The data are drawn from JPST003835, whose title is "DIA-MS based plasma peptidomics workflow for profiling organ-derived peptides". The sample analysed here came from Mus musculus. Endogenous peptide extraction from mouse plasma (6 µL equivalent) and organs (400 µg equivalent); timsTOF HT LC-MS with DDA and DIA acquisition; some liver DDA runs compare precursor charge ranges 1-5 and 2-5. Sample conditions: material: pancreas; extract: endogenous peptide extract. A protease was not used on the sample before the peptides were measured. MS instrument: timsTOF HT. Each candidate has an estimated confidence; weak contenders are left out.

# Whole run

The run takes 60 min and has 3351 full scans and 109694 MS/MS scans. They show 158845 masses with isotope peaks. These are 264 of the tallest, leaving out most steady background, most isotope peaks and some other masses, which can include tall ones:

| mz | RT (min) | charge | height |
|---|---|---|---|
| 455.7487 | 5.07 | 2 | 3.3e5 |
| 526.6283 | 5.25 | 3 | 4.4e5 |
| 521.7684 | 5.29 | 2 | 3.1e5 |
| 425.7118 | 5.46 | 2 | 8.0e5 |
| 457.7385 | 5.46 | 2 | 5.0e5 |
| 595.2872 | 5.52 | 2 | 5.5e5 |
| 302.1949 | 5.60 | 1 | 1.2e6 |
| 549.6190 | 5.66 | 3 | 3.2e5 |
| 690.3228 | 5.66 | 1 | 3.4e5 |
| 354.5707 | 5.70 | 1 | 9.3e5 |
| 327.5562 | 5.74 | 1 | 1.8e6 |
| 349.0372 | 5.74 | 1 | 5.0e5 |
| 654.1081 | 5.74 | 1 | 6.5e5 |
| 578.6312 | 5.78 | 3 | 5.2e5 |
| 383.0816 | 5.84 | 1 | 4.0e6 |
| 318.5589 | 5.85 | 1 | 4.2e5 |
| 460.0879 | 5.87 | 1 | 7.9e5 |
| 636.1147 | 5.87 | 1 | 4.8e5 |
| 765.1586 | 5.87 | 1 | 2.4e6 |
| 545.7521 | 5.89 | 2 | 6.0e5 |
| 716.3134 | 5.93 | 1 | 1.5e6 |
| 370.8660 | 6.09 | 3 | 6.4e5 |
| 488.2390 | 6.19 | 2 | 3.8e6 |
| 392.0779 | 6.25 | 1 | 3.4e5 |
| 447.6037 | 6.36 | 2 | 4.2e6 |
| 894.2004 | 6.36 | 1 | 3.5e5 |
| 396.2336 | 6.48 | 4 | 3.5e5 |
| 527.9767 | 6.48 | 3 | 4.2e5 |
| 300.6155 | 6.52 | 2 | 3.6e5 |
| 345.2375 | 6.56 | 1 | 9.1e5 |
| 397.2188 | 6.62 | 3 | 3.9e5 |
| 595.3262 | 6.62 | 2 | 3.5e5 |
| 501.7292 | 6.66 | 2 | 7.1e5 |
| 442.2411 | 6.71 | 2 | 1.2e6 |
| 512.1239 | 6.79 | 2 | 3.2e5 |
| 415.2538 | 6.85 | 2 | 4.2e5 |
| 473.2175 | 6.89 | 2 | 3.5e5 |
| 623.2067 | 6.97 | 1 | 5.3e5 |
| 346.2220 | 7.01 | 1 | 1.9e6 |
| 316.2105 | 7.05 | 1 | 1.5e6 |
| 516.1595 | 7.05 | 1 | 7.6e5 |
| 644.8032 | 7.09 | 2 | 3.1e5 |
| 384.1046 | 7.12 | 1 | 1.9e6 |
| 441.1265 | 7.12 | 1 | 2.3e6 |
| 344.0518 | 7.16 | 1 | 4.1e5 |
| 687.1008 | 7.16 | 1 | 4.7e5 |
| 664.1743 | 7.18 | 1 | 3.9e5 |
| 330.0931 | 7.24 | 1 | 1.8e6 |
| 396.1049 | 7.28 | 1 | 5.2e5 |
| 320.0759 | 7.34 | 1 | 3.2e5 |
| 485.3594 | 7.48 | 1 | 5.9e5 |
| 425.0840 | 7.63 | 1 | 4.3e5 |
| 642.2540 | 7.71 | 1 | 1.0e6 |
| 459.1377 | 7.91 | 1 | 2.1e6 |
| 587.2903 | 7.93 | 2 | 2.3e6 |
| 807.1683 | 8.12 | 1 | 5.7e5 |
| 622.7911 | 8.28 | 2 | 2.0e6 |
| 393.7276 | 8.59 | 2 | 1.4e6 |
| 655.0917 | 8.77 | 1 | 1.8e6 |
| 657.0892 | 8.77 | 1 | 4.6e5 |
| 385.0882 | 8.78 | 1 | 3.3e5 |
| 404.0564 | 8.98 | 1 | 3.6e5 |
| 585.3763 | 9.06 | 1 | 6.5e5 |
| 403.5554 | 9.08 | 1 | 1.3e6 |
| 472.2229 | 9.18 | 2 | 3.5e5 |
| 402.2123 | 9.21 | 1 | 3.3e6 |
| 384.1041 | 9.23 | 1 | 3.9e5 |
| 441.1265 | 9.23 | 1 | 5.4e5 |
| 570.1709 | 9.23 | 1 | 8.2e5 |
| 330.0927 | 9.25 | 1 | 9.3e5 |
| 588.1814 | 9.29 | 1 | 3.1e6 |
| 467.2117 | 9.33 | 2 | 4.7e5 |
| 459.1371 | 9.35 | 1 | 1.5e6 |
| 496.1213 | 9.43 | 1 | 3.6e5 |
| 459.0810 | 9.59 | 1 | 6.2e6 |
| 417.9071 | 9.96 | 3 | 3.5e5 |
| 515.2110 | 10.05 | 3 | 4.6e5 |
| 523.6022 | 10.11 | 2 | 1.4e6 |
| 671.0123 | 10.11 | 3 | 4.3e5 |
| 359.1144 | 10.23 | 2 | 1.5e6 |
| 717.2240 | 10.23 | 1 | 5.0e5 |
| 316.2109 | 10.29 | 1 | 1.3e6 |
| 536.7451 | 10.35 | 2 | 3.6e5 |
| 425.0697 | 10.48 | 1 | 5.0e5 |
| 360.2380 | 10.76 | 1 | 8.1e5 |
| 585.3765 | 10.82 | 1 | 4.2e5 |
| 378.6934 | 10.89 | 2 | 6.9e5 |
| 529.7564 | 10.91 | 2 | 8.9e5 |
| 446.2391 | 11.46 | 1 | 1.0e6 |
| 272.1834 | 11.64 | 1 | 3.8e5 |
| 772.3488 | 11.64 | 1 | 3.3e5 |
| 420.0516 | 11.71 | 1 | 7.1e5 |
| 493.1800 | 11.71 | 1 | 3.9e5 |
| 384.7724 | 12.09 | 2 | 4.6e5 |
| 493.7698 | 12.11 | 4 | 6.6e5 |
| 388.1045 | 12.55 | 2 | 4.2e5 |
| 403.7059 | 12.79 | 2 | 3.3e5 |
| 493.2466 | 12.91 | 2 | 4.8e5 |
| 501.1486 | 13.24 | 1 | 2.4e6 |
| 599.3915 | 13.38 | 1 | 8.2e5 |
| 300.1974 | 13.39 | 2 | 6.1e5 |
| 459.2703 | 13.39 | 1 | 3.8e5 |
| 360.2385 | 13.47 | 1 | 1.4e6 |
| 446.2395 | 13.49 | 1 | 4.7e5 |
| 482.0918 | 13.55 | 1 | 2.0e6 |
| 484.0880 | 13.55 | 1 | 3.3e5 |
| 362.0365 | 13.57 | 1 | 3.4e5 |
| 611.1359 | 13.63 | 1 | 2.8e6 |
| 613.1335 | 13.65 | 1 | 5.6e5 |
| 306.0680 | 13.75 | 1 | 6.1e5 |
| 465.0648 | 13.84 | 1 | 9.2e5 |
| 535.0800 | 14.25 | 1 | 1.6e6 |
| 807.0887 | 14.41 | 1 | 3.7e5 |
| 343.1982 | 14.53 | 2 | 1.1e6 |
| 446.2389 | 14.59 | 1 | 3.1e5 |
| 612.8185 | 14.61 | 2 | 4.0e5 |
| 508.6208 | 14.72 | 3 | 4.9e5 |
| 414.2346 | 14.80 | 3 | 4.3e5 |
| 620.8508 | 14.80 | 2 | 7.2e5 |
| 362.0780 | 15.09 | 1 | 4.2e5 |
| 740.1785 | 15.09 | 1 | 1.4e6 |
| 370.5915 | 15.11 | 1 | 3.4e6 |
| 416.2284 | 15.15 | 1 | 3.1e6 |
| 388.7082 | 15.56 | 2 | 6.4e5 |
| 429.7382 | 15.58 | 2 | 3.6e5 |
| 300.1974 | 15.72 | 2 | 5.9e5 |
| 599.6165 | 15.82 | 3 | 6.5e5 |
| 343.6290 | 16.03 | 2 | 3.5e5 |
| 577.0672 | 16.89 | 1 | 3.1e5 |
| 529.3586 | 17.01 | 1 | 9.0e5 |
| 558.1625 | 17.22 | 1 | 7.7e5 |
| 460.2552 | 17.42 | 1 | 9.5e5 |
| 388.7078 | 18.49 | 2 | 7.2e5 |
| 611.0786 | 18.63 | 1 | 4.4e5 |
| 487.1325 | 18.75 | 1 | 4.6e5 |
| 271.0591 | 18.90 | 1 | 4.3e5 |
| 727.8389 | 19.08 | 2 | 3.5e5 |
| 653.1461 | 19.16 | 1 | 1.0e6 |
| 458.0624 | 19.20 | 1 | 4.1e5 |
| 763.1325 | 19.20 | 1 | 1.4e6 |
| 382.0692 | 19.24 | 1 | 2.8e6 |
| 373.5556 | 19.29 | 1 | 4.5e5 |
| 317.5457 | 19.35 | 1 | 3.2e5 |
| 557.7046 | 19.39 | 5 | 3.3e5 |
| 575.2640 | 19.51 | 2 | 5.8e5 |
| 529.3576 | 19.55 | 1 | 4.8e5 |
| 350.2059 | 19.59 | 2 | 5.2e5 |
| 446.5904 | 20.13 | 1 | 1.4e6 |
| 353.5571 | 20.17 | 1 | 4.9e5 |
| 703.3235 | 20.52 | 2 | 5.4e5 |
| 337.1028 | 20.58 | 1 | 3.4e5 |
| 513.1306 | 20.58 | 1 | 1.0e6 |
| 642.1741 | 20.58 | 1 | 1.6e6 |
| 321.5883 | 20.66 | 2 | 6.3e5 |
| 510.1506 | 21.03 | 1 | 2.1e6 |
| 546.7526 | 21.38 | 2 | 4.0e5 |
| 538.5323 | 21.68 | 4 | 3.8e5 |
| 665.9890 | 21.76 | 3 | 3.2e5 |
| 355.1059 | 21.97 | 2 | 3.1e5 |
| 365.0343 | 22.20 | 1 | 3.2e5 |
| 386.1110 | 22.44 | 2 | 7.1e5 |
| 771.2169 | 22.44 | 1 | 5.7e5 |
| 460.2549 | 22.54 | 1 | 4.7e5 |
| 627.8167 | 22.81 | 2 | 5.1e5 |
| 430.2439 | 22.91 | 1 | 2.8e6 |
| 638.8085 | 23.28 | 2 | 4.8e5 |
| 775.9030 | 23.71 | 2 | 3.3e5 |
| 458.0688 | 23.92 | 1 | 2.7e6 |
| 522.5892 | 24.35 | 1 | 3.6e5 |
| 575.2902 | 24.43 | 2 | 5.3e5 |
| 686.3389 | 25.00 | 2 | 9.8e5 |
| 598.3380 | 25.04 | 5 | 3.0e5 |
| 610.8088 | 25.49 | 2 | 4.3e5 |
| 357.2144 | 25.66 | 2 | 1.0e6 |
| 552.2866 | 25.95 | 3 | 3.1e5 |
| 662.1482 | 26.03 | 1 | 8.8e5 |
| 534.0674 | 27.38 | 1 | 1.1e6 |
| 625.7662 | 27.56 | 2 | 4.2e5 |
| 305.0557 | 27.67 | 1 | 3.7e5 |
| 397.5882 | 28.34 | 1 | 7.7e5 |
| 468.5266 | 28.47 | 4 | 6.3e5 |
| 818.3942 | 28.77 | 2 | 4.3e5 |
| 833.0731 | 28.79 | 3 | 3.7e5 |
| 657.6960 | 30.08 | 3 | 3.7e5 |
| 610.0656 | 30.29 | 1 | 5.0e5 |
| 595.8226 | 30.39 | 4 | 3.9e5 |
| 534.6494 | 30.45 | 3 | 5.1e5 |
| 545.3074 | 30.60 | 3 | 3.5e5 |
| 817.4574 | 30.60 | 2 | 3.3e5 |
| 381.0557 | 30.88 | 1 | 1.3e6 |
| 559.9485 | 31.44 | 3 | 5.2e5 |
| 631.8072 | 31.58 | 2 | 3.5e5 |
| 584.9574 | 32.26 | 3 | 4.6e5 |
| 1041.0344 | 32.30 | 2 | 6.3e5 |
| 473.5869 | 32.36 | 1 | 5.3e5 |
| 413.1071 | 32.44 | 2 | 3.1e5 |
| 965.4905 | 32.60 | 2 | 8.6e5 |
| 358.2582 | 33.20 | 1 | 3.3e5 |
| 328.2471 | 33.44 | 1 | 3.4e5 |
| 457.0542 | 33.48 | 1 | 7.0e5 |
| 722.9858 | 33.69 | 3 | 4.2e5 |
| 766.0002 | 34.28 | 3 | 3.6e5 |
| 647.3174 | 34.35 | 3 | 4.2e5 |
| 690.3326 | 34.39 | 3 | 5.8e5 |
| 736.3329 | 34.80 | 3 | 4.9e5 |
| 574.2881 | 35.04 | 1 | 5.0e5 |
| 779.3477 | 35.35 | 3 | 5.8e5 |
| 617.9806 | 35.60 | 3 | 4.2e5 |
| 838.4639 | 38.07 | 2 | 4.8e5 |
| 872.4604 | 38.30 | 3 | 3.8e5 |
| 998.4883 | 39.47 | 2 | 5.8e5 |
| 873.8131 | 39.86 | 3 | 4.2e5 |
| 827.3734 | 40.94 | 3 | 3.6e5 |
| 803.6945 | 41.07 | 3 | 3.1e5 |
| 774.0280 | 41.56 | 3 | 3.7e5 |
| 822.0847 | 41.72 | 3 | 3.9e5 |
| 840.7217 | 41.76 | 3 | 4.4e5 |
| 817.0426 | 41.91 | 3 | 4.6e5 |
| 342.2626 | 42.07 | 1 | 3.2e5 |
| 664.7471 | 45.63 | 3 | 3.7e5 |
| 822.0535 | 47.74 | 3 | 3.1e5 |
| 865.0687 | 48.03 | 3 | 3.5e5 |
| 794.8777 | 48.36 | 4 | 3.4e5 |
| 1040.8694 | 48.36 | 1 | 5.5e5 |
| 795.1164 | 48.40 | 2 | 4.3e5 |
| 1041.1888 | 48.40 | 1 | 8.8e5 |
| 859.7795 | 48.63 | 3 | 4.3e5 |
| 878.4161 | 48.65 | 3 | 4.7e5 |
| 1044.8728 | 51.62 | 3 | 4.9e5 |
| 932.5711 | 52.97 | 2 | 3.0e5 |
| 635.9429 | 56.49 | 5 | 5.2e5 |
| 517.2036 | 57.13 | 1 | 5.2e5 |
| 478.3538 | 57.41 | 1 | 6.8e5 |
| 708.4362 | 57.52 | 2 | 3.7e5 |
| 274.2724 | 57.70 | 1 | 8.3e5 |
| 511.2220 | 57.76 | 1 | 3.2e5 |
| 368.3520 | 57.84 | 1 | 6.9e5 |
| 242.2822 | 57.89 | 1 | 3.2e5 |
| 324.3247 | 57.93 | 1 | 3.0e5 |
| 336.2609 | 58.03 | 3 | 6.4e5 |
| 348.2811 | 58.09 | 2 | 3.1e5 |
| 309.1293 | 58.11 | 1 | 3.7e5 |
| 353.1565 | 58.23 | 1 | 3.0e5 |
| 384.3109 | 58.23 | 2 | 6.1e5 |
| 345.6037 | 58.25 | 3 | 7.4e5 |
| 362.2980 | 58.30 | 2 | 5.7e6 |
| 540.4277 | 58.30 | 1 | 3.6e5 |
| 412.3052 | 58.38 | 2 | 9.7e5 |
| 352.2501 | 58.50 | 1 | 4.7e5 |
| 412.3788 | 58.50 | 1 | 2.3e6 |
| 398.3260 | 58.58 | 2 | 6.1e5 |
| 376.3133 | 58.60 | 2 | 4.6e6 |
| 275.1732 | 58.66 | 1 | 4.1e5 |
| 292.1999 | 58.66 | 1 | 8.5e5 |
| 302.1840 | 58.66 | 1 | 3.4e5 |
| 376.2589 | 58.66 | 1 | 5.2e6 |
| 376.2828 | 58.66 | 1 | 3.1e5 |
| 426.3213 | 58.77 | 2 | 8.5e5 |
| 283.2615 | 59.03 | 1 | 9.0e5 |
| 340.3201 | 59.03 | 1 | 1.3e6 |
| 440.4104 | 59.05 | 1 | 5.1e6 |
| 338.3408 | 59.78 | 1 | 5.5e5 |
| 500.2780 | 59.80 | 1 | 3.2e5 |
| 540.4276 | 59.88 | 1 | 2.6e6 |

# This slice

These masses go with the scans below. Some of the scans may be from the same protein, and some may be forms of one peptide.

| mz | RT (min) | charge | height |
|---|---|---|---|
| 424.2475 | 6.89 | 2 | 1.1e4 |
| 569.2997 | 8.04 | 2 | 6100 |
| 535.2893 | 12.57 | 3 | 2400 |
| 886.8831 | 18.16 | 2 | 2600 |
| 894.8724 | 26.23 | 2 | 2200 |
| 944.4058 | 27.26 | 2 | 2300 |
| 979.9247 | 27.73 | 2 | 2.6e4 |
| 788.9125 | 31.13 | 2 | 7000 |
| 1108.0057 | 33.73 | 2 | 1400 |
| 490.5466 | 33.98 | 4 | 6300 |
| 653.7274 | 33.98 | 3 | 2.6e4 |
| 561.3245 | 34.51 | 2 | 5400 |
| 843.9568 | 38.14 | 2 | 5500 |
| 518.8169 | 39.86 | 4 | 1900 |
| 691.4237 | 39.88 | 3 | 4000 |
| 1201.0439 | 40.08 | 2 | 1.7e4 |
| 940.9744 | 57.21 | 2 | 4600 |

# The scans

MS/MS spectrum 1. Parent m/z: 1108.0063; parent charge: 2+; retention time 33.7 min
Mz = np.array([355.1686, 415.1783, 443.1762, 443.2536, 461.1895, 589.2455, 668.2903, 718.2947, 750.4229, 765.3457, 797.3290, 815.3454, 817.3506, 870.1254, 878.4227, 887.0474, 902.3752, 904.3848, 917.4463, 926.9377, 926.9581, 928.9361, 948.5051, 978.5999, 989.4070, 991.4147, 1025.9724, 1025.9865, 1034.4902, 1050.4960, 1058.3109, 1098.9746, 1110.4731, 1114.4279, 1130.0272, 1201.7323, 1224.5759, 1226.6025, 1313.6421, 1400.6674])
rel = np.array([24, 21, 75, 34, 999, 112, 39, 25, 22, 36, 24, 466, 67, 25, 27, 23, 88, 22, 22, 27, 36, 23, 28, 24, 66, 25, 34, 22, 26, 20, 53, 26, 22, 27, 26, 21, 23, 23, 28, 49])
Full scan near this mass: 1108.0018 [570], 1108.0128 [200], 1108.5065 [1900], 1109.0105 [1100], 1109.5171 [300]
Top hit: TDILAVHDFDVSSPEQPSEE (0.90)
Peak labels: 461.1895 y4, 589.2455 y5, 718.2947 y6, 815.3454 y7, 902.3752 y8, 989.4070 y9, 443.2536 b4, 750.4229 b7, 1226.6025 b11, 1313.6421 b12, 1400.6674 b13, 1034.4902 b19 2+, 443.1762 y4-H2O, 797.3290 y7-H2O, 917.4463 b17-H2O 2+, 1025.9724 b19-NH3 2+, 668.2903 int(PEQPSE)

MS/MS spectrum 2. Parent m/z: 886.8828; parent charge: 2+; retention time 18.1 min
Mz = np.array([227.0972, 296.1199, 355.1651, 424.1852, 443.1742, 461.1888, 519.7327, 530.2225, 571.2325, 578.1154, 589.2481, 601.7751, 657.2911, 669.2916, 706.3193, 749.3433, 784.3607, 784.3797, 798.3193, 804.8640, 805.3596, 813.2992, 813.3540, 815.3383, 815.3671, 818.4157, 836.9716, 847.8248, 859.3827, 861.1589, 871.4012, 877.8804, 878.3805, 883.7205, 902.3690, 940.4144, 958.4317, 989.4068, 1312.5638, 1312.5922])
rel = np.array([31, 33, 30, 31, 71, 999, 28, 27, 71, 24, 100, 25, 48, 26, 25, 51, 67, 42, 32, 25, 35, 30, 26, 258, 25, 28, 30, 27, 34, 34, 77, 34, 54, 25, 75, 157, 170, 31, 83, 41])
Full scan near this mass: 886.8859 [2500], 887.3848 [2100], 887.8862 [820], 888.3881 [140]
Compared with scan 1, the neutral mass is about 442.25 Da lighter. The peaks in common include that scan's y4, y5, y7, y8 and y9. Shifted by that mass, divided by the ion's charge: scan 1's b11 to 784.3607 (b7 here), b12 to 871.4012 (b8 here), b13 to 958.4317 (b9 here), b19 2+ to 813.3540 (b15 2+ here).
Top hit: AVHDFDVSSPEQPSEE (0.90)
Peak labels: 461.1888 y4, 589.2481 y5, 815.3383 y7, 902.3690 y8, 989.4068 y9, 784.3607 b7, 871.4012 b8, 958.4317 b9, 1312.5922 b12, 813.3540 b15 2+, 443.1742 y4-H2O, 571.2325 y5-H2O, 798.3193 y7-NH3, 940.4144 b9-H2O, 877.8804 prec-H2O 2+, 878.3805 prec-NH3 2+

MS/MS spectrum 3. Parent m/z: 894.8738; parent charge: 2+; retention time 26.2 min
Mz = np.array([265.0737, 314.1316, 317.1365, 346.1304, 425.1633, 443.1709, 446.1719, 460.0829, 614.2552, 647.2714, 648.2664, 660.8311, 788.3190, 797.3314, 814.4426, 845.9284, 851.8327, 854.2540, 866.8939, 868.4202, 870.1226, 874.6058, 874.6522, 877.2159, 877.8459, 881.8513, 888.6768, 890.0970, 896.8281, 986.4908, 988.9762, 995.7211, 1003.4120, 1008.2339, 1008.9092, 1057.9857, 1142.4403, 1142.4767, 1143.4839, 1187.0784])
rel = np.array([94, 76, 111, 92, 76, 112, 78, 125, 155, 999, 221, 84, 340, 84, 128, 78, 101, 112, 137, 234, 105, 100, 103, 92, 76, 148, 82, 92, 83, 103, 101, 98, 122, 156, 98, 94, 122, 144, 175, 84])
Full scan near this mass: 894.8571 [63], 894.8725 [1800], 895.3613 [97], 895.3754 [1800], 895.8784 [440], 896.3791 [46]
Top hit: HDFDVSSPEQPSEEW (0.60)
Peak labels: 647.2714 y5, 614.2552 b5, 788.3190 b7, 1142.4767 b10, 1143.4839 b10 M+1

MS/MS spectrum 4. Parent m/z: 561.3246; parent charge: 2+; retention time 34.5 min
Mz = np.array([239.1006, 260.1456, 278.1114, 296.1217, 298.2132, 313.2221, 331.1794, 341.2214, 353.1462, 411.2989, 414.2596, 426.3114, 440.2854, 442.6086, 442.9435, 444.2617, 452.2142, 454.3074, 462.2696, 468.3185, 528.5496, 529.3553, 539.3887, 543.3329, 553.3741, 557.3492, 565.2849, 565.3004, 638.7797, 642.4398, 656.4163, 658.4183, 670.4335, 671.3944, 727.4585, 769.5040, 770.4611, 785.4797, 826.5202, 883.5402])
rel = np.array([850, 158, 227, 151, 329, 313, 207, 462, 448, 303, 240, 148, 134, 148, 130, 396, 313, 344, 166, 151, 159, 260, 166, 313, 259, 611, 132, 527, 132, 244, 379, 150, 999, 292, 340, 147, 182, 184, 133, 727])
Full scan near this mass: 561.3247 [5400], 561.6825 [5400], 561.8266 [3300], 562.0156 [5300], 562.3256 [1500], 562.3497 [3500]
Top hit: MKALILVGGYG (0.99)
Peak labels: 239.1006 y2, 296.1217 y3, 353.1462 y4, 452.2142 y5, 565.3004 y6, 260.1456 b2, 331.1794 b3, 444.2617 b4, 557.3492 b5, 670.4335 b6, 769.5040 b7, 826.5202 b8, 883.5402 b9, 278.1114 y3-H2O, 529.3553 a5, 642.4398 a6, 298.2132 int(ALI), 313.2221 int(KAL), 411.2989 int(ALIL)

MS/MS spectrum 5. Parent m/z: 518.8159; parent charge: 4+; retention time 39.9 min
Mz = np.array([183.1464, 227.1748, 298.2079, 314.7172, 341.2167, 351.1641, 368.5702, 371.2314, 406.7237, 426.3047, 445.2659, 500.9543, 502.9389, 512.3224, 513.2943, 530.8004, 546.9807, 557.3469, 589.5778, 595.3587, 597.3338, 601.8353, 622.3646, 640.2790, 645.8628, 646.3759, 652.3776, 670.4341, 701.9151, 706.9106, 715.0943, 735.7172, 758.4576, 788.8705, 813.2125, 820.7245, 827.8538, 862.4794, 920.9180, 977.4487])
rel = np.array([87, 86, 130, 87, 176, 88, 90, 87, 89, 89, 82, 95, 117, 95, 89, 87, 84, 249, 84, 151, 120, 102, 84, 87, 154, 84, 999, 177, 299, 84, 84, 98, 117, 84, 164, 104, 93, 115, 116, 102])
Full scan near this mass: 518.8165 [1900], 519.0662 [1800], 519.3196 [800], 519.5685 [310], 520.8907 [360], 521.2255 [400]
Top hit: MKALILVGGYGTRLRPLTL (0.60)
Peak labels: 595.3587 y10 2+, 652.3776 y12 2+, 701.9151 y13 2+, 758.4576 y14 2+, 557.3469 b5, 670.4341 b6

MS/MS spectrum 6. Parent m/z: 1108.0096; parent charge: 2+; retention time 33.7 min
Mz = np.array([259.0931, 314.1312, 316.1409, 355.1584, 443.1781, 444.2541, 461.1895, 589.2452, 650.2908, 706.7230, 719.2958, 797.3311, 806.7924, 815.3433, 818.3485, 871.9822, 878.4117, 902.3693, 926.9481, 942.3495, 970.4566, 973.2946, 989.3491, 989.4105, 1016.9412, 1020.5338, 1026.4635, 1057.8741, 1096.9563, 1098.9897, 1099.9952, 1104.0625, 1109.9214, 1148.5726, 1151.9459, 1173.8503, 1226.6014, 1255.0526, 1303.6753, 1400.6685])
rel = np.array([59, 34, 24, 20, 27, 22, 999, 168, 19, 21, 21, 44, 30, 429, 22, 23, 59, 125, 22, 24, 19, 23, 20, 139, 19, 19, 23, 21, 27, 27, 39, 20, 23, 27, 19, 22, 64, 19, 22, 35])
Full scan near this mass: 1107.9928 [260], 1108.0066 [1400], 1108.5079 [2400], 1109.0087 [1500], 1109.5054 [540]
The same precursor as scan 1 and at about the same time. Recurring here: that scan's b11, b13, y4, y5, y7, y8 and y9.
Top hit: TDILAVHDFDVSSPEQPSEE (0.90)
Peak labels: 461.1895 y4, 589.2452 y5, 815.3433 y7, 902.3693 y8, 989.4105 y9, 1226.6014 b11, 1400.6685 b13, 259.0931 y2-H2O, 443.1781 y4-H2O, 797.3311 y7-H2O, 1098.9897 prec-H2O 2+, 355.1584 int(PEQ)

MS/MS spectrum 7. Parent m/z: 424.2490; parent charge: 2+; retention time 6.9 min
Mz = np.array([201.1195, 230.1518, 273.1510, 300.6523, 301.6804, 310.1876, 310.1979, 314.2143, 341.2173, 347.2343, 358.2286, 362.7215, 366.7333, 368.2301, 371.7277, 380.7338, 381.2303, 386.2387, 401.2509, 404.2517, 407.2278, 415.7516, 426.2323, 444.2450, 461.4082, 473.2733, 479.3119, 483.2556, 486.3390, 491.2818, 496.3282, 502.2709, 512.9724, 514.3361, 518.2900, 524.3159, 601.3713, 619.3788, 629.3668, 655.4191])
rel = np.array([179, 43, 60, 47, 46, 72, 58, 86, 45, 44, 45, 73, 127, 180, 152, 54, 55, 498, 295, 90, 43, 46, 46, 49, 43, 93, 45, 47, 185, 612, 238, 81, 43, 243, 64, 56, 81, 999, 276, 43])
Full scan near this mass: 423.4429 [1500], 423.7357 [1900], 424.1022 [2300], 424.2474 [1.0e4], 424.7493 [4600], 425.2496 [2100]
Top hit: DIKSGKLS (0.99)
Peak labels: 347.2343 y3, 404.2517 y4, 491.2818 y5, 619.3788 y6, 310.1876 y6 2+, 366.7333 y7 2+, 444.2450 b4, 629.3668 b6, 371.7277 b7 2+, 386.2387 y4-H2O, 473.2733 y5-H2O, 601.3713 y6-H2O, 301.6804 y6-NH3 2+, 426.2323 b4-H2O, 483.2556 b5-H2O, 362.7215 b7-H2O 2+, 201.1195 a2, 401.2509 int(KSGK)

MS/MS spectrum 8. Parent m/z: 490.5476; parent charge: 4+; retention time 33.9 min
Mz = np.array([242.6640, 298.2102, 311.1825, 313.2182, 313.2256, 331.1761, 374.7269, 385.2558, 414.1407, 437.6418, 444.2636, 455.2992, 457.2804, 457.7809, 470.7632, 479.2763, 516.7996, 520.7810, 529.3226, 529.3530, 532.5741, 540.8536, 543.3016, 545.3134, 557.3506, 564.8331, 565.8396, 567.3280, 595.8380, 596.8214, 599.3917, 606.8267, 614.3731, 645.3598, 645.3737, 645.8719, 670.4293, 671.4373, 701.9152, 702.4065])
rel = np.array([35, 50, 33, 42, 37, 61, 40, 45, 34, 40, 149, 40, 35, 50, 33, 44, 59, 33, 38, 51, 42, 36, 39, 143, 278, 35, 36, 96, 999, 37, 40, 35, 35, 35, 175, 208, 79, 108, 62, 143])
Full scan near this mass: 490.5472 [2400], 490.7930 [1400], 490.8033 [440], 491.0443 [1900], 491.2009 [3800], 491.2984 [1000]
Against scan 4, the neutral mass is about 837.53 Da heavier. The peaks in common include that scan's b4, b5 and b6.
Top hit: MKALILVGGYGTRLRPLT (0.90)
Peak labels: 599.3917 y5, 457.2804 y8 2+, 567.3280 y10 2+, 595.8380 y11 2+, 645.3737 y12 2+, 701.9152 y13 2+, 444.2636 b4, 557.3506 b5, 670.4293 b6, 385.2558 b7 2+, 529.3530 a5, 313.2256 int(KAL), 645.8719 y12 2+ M+1

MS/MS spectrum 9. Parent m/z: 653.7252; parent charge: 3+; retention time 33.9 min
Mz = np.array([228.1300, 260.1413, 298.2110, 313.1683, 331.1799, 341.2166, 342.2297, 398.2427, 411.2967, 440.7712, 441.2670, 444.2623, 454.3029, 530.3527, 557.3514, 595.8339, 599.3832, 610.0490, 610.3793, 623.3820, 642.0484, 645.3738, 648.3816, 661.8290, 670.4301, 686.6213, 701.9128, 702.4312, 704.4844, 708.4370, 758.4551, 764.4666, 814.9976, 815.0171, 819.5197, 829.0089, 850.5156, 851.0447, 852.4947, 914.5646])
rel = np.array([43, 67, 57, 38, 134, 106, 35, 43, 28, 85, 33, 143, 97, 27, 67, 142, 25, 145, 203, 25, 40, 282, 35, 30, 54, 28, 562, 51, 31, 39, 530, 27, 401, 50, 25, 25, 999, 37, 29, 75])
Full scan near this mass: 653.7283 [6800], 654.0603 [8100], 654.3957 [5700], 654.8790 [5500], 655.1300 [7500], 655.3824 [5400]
Same neutral mass as scan 8, at another charge and at about the same time. Recurring here: that scan's b4, b5, b6, y5, y11 2+, y12 2+ and y13 2+.
Top hit: MKALILVGGYGTRLRPLT (0.90)
Peak labels: 599.3832 y5, 595.8339 y11 2+, 645.3738 y12 2+, 701.9128 y13 2+, 758.4551 y14 2+, 814.9976 y15 2+, 850.5156 y16 2+, 914.5646 y17 2+, 610.0490 y17 3+, 260.1413 b2, 331.1799 b3, 444.2623 b4, 557.3514 b5, 670.4301 b6, 313.1683 b3-H2O, 298.2110 int(ALI), 411.2967 int(ALIL), 610.3793 y17 3+ M+1

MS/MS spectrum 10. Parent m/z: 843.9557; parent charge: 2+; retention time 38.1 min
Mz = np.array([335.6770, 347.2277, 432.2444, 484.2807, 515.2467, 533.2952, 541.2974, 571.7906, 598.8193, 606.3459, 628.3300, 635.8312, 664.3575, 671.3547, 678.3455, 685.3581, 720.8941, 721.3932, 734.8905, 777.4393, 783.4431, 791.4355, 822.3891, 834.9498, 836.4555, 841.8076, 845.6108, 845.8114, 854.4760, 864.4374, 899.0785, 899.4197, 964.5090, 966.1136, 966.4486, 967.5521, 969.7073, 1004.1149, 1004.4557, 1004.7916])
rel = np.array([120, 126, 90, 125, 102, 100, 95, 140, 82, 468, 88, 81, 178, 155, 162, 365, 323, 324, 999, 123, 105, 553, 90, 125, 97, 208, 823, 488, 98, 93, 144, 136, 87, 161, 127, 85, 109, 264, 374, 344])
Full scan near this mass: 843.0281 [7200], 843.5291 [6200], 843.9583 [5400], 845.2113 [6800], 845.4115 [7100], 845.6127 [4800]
Top hit: LGGGGGGGGTAMRILGGVIS (0.90)
Peak labels: 432.2444 y5, 515.2467 b13 2+, 571.7906 b14 2+, 628.3300 b15 2+, 685.3581 b17 2+, 734.8905 b18 2+, 791.4355 b19 2+, 664.3575 y15-H2O 2+, 721.3932 y17-H2O 2+, 834.9498 prec-H2O 2+

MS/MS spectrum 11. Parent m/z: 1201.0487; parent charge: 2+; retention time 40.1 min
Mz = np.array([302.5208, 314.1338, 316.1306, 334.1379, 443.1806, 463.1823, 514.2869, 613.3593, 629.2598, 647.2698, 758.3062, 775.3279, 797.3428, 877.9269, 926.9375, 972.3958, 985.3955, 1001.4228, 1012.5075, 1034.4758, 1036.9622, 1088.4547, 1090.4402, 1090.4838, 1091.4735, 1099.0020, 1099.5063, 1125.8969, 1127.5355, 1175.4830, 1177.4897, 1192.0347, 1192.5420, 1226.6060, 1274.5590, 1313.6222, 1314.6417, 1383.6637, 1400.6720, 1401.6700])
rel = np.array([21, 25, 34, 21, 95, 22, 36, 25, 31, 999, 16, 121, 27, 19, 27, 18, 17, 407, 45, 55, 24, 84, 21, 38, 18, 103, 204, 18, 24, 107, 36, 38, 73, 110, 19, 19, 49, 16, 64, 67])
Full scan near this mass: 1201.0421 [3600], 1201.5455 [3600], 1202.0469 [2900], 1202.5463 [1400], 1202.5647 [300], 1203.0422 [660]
Relative to scan 6, this peptide measures about 186.08 Da heavier. The peaks in common include that scan's b11 and b13. Shifted by that mass: that scan's y4 to 647.2698 (y5 here), y5 to 775.3279 (y6 here), y7 to 1001.4228 (y8 here), y8 to 1088.4547 (y9 here), y9 to 1175.4830 (y10 here).
Top hit: TDILAVHDFDVSSPEQPSEEW (0.99)
Peak labels: 334.1379 y2, 463.1823 y3, 647.2698 y5, 775.3279 y6, 1001.4228 y8, 1088.4547 y9, 1175.4830 y10, 1274.5590 y11, 514.2869 b5, 613.3593 b6, 1012.5075 b9, 1127.5355 b10, 1226.6060 b11, 1313.6222 b12, 1400.6720 b13, 877.9269 b16 2+, 1034.4758 b19 2+, 1099.0020 b20 2+, 316.1306 y2-H2O, 629.2598 y5-H2O, 758.3062 y6-NH3, 1090.4838 b20-NH3 2+, 1192.0347 prec-H2O 2+, 1192.5420 prec-NH3 2+, 314.1338 int(SPE), 443.1806 int(PSEE), 1099.5063 b20 2+ M+1, 1401.6700 b13 M+1

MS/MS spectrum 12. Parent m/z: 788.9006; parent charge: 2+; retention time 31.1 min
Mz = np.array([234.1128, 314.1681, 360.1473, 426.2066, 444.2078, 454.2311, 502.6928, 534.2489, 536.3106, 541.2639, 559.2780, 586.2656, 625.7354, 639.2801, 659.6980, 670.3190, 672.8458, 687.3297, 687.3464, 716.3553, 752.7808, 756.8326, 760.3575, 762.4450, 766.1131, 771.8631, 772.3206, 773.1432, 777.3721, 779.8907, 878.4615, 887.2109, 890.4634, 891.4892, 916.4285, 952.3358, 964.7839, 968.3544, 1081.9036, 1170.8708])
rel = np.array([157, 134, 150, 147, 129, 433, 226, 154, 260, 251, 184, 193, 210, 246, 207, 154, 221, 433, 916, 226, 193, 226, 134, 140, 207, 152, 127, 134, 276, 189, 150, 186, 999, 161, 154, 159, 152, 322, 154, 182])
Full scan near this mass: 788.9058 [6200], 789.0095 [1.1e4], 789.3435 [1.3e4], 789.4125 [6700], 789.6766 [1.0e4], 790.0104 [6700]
Top hit: VPEQPPELPQLDSQ (0.90)
Peak labels: 234.1128 y2, 687.3297 y6, 454.2311 b4, 777.3721 b7, 890.4634 b8, 444.2078 y4-H2O, 534.2489 b5-NH3, 760.3575 b7-NH3, 779.8907 prec-H2O 2+, 541.2639 int(PQLDS)

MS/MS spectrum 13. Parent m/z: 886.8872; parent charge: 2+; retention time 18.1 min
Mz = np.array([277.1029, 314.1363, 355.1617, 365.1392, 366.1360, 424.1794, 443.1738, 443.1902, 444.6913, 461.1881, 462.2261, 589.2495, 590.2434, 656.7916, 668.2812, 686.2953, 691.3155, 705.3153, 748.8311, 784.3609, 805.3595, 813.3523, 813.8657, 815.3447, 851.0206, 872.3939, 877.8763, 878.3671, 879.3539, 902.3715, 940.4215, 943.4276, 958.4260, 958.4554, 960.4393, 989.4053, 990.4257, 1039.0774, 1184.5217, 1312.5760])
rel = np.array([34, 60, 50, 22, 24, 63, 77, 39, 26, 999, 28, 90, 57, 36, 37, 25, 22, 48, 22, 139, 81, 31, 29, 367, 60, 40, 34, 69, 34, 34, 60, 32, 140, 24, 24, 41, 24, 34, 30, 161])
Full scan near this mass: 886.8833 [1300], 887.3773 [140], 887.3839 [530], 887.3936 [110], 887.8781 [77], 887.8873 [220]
Same precursor as scan 2 and at about the same time. The peaks in common include that scan's b9, b12, b15 2+, y4, y5, y7, y8 and y9.
Top hit: AVHDFDVSSPEQPSEE (0.99)
Peak labels: 277.1029 y2, 461.1881 y4, 589.2495 y5, 815.3447 y7, 902.3715 y8, 989.4053 y9, 784.3609 b7, 958.4260 b9, 1184.5217 b11, 1312.5760 b12, 656.7916 b12 2+, 705.3153 b13 2+, 748.8311 b14 2+, 813.3523 b15 2+, 443.1738 y4-H2O, 940.4215 b9-H2O, 877.8763 prec-H2O 2+, 878.3671 prec-NH3 2+, 314.1363 int(SPE), 355.1617 int(PEQ)

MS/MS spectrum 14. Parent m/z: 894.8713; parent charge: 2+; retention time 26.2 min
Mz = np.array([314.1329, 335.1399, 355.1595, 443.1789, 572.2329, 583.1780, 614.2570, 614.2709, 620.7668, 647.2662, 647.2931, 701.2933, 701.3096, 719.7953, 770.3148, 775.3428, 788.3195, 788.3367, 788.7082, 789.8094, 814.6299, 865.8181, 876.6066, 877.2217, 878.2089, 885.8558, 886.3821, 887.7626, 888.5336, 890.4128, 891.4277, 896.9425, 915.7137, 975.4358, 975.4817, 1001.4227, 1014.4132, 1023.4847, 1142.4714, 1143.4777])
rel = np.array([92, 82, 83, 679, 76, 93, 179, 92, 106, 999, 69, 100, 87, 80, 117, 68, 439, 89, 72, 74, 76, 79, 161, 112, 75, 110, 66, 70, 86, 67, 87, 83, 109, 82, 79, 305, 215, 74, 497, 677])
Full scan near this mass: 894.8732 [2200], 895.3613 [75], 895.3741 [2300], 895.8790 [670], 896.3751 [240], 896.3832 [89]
Against scan 11, this peptide measures about 612.35 Da lighter. The peaks in common include scan 11's y5 and y8. Shifted by that mass: that scan's b11 to 614.2570 (b5 here), b13 to 788.3195 (b7 here).
Top hit: HDFDVSSPEQPSEEW (0.90)
Peak labels: 647.2662 y5, 1001.4227 y8, 614.2570 b5, 701.2933 b6, 788.3195 b7, 1014.4132 b9, 1142.4714 b10, 770.3148 b7-H2O, 719.7953 b13-NH3 2+, 885.8558 prec-H2O 2+, 314.1329 int(SPE), 355.1595 int(PEQ), 443.1789 int(PSEE), 1143.4777 b10 M+1

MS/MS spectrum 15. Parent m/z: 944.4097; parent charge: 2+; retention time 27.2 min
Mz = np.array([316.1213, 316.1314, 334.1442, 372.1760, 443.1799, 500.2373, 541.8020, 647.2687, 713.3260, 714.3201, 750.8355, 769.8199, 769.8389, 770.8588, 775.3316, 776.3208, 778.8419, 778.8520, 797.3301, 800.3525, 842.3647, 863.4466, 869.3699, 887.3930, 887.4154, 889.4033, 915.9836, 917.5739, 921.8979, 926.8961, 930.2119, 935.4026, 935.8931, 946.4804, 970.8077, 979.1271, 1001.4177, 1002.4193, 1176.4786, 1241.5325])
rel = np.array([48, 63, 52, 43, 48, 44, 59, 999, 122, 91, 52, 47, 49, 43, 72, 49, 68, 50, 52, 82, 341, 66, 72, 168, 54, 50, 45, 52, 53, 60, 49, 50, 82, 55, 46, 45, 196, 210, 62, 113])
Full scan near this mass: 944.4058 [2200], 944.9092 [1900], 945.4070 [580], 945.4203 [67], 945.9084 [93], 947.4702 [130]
Compared with scan 14, the neutral mass is about 99.08 Da heavier. Recurring here: scan 14's y5 and y8. Shifted by that mass: scan 14's b5 to 713.3260 (b6 here), b6 to 800.3525 (b7 here), b7 to 887.3930 (b8 here), b10 to 1241.5325 (b11 here).
Top hit: VHDFDVSSPEQPSEEW (0.90)
Peak labels: 334.1442 y2, 647.2687 y5, 775.3316 y6, 1001.4177 y8, 713.3260 b6, 800.3525 b7, 887.3930 b8, 1241.5325 b11, 842.3647 b15 2+, 316.1314 y2-H2O, 869.3699 b8-H2O, 935.4026 prec-H2O 2+, 935.8931 prec-NH3 2+, 443.1799 int(PSEE), 1002.4193 y8 M+1

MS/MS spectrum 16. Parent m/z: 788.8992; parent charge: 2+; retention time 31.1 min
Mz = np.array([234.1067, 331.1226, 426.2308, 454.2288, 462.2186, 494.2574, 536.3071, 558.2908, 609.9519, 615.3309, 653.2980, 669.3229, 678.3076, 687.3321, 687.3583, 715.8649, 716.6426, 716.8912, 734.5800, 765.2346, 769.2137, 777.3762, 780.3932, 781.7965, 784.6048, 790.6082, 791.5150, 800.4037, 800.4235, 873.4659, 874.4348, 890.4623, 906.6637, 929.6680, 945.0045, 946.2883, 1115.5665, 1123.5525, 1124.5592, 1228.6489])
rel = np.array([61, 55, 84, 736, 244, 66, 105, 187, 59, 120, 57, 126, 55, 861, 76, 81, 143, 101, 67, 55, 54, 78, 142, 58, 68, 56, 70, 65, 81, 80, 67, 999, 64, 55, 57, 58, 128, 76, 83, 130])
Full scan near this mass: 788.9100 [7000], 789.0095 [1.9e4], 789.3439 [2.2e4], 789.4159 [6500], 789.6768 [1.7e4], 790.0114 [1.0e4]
Same precursor as scan 12 and at about the same time. Recurring here: that scan's b4, b7, b8, y2 and y6.
Top hit: VPEQPPELPQLDSQ (0.90)
Peak labels: 234.1067 y2, 462.2186 y4, 687.3321 y6, 800.4235 y7, 1123.5525 y10, 454.2288 b4, 777.3762 b7, 890.4623 b8, 1115.5665 b10, 1228.6489 b11, 331.1226 y3-H2O, 669.3229 y6-H2O, 426.2308 a4, 780.3932 prec-NH3 2+, 678.3076 int(PEQPPE), 1124.5592 y10 M+1

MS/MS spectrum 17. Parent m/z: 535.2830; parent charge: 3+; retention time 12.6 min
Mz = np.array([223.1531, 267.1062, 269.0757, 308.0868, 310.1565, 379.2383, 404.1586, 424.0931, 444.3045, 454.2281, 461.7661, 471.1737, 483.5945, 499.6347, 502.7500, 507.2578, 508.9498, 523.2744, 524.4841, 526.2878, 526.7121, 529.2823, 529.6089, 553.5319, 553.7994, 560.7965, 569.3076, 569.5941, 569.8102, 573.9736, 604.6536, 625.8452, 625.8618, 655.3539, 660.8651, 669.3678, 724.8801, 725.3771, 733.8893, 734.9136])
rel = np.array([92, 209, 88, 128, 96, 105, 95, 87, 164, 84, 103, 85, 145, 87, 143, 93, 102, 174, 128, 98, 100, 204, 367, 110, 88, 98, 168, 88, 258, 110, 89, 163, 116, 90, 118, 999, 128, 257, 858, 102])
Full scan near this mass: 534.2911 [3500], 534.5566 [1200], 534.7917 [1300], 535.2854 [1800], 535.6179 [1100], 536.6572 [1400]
Top hit: HESIHNEVVDRLR (0.99)
Peak labels: 444.3045 y3, 379.2383 y6 2+, 569.3076 y9 2+, 625.8452 y10 2+, 669.3678 y11 2+, 733.8893 y12 2+, 267.1062 b2, 560.7965 y9-NH3 2+, 724.8801 y12-H2O 2+, 725.3771 y12-NH3 2+, 529.2823 prec-H2O 3+, 529.6089 prec-NH3 3+

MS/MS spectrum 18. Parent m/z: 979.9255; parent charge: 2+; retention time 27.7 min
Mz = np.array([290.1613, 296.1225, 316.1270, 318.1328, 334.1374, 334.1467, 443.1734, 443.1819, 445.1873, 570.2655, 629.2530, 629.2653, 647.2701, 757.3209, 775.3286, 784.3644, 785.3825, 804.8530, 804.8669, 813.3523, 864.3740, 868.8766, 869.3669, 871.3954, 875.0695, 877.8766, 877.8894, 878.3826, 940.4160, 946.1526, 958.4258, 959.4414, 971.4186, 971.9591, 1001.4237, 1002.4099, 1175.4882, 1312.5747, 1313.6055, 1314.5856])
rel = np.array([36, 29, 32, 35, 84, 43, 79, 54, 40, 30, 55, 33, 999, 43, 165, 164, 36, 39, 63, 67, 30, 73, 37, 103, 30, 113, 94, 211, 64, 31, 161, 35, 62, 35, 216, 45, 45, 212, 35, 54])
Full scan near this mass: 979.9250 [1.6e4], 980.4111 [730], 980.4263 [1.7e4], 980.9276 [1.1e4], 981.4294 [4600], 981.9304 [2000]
Relative to scan 15, the neutral mass is about 71.03 Da heavier. Recurring here: that scan's y2, y5, y6 and y8. Moved by the same mass, divided by the ion's charge: that scan's b6 to 784.3644 (b7 here), b7 to 871.3954 (b8 here), b8 to 958.4258 (b9 here), b11 to 1312.5747 (b12 here), b15 2+ to 877.8766 (b16 2+ here).
Top hit: AVHDFDVSSPEQPSEEW (0.99)
Peak labels: 334.1374 y2, 647.2701 y5, 775.3286 y6, 1001.4237 y8, 1175.4882 y10, 570.2655 b5, 784.3644 b7, 871.3954 b8, 958.4258 b9, 1312.5747 b12, 813.3523 b15 2+, 877.8766 b16 2+, 316.1270 y2-H2O, 629.2530 y5-H2O, 757.3209 y6-H2O, 290.1613 b3-H2O, 940.4160 b9-H2O, 804.8530 b15-NH3 2+, 868.8766 b16-H2O 2+, 869.3669 b16-NH3 2+, 971.4186 prec-NH3 2+, 878.3826 b16 2+ M+1

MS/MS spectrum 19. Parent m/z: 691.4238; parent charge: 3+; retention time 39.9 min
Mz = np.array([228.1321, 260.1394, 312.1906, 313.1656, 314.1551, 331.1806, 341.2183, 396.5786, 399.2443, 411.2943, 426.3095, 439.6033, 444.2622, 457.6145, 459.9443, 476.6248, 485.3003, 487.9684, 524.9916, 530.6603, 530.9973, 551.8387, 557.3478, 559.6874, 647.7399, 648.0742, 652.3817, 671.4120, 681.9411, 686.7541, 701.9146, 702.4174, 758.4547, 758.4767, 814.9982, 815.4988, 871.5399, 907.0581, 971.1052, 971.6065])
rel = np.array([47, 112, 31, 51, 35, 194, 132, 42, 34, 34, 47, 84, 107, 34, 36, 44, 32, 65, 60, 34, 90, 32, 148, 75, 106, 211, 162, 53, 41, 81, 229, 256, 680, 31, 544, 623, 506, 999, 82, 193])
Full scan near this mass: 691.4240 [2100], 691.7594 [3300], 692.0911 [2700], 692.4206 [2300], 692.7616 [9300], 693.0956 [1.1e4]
Against scan 8, the neutral mass is about 113.09 Da heavier. The peaks in common include scan 8's b4 and b5. Moved by the same mass, divided by the ion's charge: that scan's y11 2+ to 652.3817 (y12 2+ here), y12 2+ to 701.9146 (y13 2+ here), y13 2+ to 758.4547 (y14 2+ here).
Top hit: MKALILVGGYGTRLRPLTL (0.90)
Peak labels: 652.3817 y12 2+, 701.9146 y13 2+, 758.4547 y14 2+, 814.9982 y15 2+, 871.5399 y16 2+, 907.0581 y17 2+, 971.1052 y18 2+, 647.7399 y18 3+, 331.1806 b3, 444.2622 b4, 557.3478 b5, 314.1551 b3-NH3, 312.1906 int(PLT), 411.2943 int(ALIL), 426.3095 int(KALI), 648.0742 y18 3+ M+1, 702.4174 y13 2+ M+1, 815.4988 y15 2+ M+1

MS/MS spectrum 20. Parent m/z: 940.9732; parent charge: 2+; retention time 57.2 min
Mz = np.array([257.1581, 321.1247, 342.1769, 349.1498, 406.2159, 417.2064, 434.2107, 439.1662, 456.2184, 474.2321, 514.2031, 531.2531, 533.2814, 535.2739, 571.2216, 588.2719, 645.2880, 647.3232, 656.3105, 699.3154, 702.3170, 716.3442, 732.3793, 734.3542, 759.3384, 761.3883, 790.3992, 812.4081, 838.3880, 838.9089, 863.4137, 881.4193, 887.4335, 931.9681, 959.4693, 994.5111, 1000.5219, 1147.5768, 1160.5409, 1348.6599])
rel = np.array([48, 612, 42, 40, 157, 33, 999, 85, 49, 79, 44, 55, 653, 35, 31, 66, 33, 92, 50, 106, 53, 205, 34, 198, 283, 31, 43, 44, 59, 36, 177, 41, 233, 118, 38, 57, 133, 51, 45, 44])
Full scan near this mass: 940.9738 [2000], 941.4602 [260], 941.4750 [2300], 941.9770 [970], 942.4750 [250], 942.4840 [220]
Top hit: (+42.01)-MFLVNSFLKGGGGGGGGGGLG (0.99)
Peak labels: 417.2064 y6, 474.2321 y7, 531.2531 y8, 588.2719 y9, 645.2880 y10, 702.3170 y11, 759.3384 y12, 887.4335 y13, 1000.5219 y14, 1147.5768 y15, 1348.6599 y17, 321.1247 b2, 434.2107 b3, 533.2814 b4, 647.3232 b5, 734.3542 b6, 881.4193 b7, 994.5111 b8, 761.3883 b16 2+, 716.3442 b6-H2O, 863.4137 b7-H2O, 838.3880 b19-NH3 2+, 406.2159 a3, 931.9681 prec-H2O 2+, 349.1498 int(NSF)

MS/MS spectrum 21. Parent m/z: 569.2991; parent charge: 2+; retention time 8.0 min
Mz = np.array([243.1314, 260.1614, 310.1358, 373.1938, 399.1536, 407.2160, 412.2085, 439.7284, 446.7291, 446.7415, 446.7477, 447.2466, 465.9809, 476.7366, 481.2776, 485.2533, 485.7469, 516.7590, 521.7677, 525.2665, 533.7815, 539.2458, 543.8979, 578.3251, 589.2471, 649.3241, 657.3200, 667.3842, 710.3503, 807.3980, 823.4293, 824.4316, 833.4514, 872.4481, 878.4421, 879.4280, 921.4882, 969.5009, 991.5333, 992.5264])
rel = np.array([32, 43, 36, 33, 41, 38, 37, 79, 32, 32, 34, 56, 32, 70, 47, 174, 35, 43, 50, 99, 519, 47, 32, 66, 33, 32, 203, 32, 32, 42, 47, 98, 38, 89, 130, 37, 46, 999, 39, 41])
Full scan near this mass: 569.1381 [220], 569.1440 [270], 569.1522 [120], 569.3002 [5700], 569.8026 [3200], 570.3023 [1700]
Top hit: APPSKPDGQLQ (0.99)
Peak labels: 260.1614 y2, 657.3200 y6, 872.4481 y8, 969.5009 y9, 485.2533 y9 2+, 533.7815 y10 2+, 481.2776 b5, 578.3251 b6, 878.4421 b9, 439.7284 b9 2+, 991.5333 b10, 243.1314 y2-NH3, 476.7366 y9-NH3 2+, 525.2665 y10-NH3 2+

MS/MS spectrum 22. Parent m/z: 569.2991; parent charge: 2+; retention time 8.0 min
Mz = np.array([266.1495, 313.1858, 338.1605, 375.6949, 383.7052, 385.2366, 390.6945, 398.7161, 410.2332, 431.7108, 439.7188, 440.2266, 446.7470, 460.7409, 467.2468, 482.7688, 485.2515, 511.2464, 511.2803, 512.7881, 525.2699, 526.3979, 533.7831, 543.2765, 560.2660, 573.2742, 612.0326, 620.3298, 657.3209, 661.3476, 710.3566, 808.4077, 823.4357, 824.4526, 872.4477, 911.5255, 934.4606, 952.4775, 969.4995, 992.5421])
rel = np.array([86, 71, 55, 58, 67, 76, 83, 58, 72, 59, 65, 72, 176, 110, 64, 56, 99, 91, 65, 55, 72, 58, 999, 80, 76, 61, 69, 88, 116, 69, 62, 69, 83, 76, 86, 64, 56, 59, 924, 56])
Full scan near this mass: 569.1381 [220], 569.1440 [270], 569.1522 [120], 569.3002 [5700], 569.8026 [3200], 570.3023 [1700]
Same precursor as scan 21 and at about the same time. Shared peaks include that scan's b9 2+, y6, y8, y9, y9 2+ and y10 2+.
Top hit: APPSKPDGQLQ (0.99)
Peak labels: 560.2660 y5, 657.3209 y6, 872.4477 y8, 969.4995 y9, 485.2515 y9 2+, 533.7831 y10 2+, 266.1495 b3, 375.6949 b8 2+, 439.7188 b9 2+, 952.4775 y9-NH3, 525.2699 y10-NH3 2+, 313.1858 int(PSK)

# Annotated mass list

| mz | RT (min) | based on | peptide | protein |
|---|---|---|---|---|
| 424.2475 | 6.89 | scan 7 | DIKSGKLS | Nucb1 |
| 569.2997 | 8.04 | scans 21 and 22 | APPSKPDGQLQ | Nucb1 |
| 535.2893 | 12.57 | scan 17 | HESIHNEVVDRLR | Aldh7a1 |
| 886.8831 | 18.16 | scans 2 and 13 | AVHDFDVSSPEQPSEE | Niban1 |
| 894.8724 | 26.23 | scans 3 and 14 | HDFDVSSPEQPSEEW | Niban1 |
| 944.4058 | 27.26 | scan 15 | VHDFDVSSPEQPSEEW | Niban1 |
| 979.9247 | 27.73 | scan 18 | AVHDFDVSSPEQPSEEW | Niban1 |
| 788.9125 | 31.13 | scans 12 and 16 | VPEQPPELPQLDSQ | Nucb1 |
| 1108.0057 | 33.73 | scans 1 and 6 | TDILAVHDFDVSSPEQPSEE | Niban1 |
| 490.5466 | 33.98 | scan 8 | MKALILVGGYGTRLRPLT | Gmppb |
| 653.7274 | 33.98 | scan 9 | MKALILVGGYGTRLRPLT | Gmppb |
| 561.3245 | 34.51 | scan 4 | MKALILVGGYG | Gmppb |
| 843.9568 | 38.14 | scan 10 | LGGGGGGGGTAMRILGGVIS | Capns1 |
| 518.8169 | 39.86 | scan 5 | MKALILVGGYGTRLRPLTL (uncertain) | Gmppb, if the peptide is right |
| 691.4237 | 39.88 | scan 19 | MKALILVGGYGTRLRPLTL | Gmppb |
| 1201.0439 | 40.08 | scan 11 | TDILAVHDFDVSSPEQPSEEW | Niban1 |
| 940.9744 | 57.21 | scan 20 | (+42.01)-MFLVNSFLKGGGGGGGGGGLG | Capns1 |

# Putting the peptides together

- Scans 1, 2, 6, 11, 13, 14, 15 and 18: 6 peptides of Protein Niban 1 (Niban1, Q3UW53). These scans cover residues 906-926 of its 926 residues. Scan 3 may belong here too.
- Scans 4, 8, 9 and 19: 3 peptides of Mannose-1-phosphate guanylyltransferase catalytic subunit beta (Gmppb, Q8BTZ7). These scans cover residues 1-19 of its 360 residues. Scan 5 may belong here too.
- Scans 7, 12, 16, 21 and 22: 3 peptides of Nucleobindin-1 (Nucb1, Q02819). These scans cover residues 78-85, 407-417 and 444-457 of its 459 residues.
- Scans 10 and 20: 2 peptides of Calpain small subunit 1 (Capns1, O88456). These scans cover residues 1-21 and 48-67 of its 268 residues.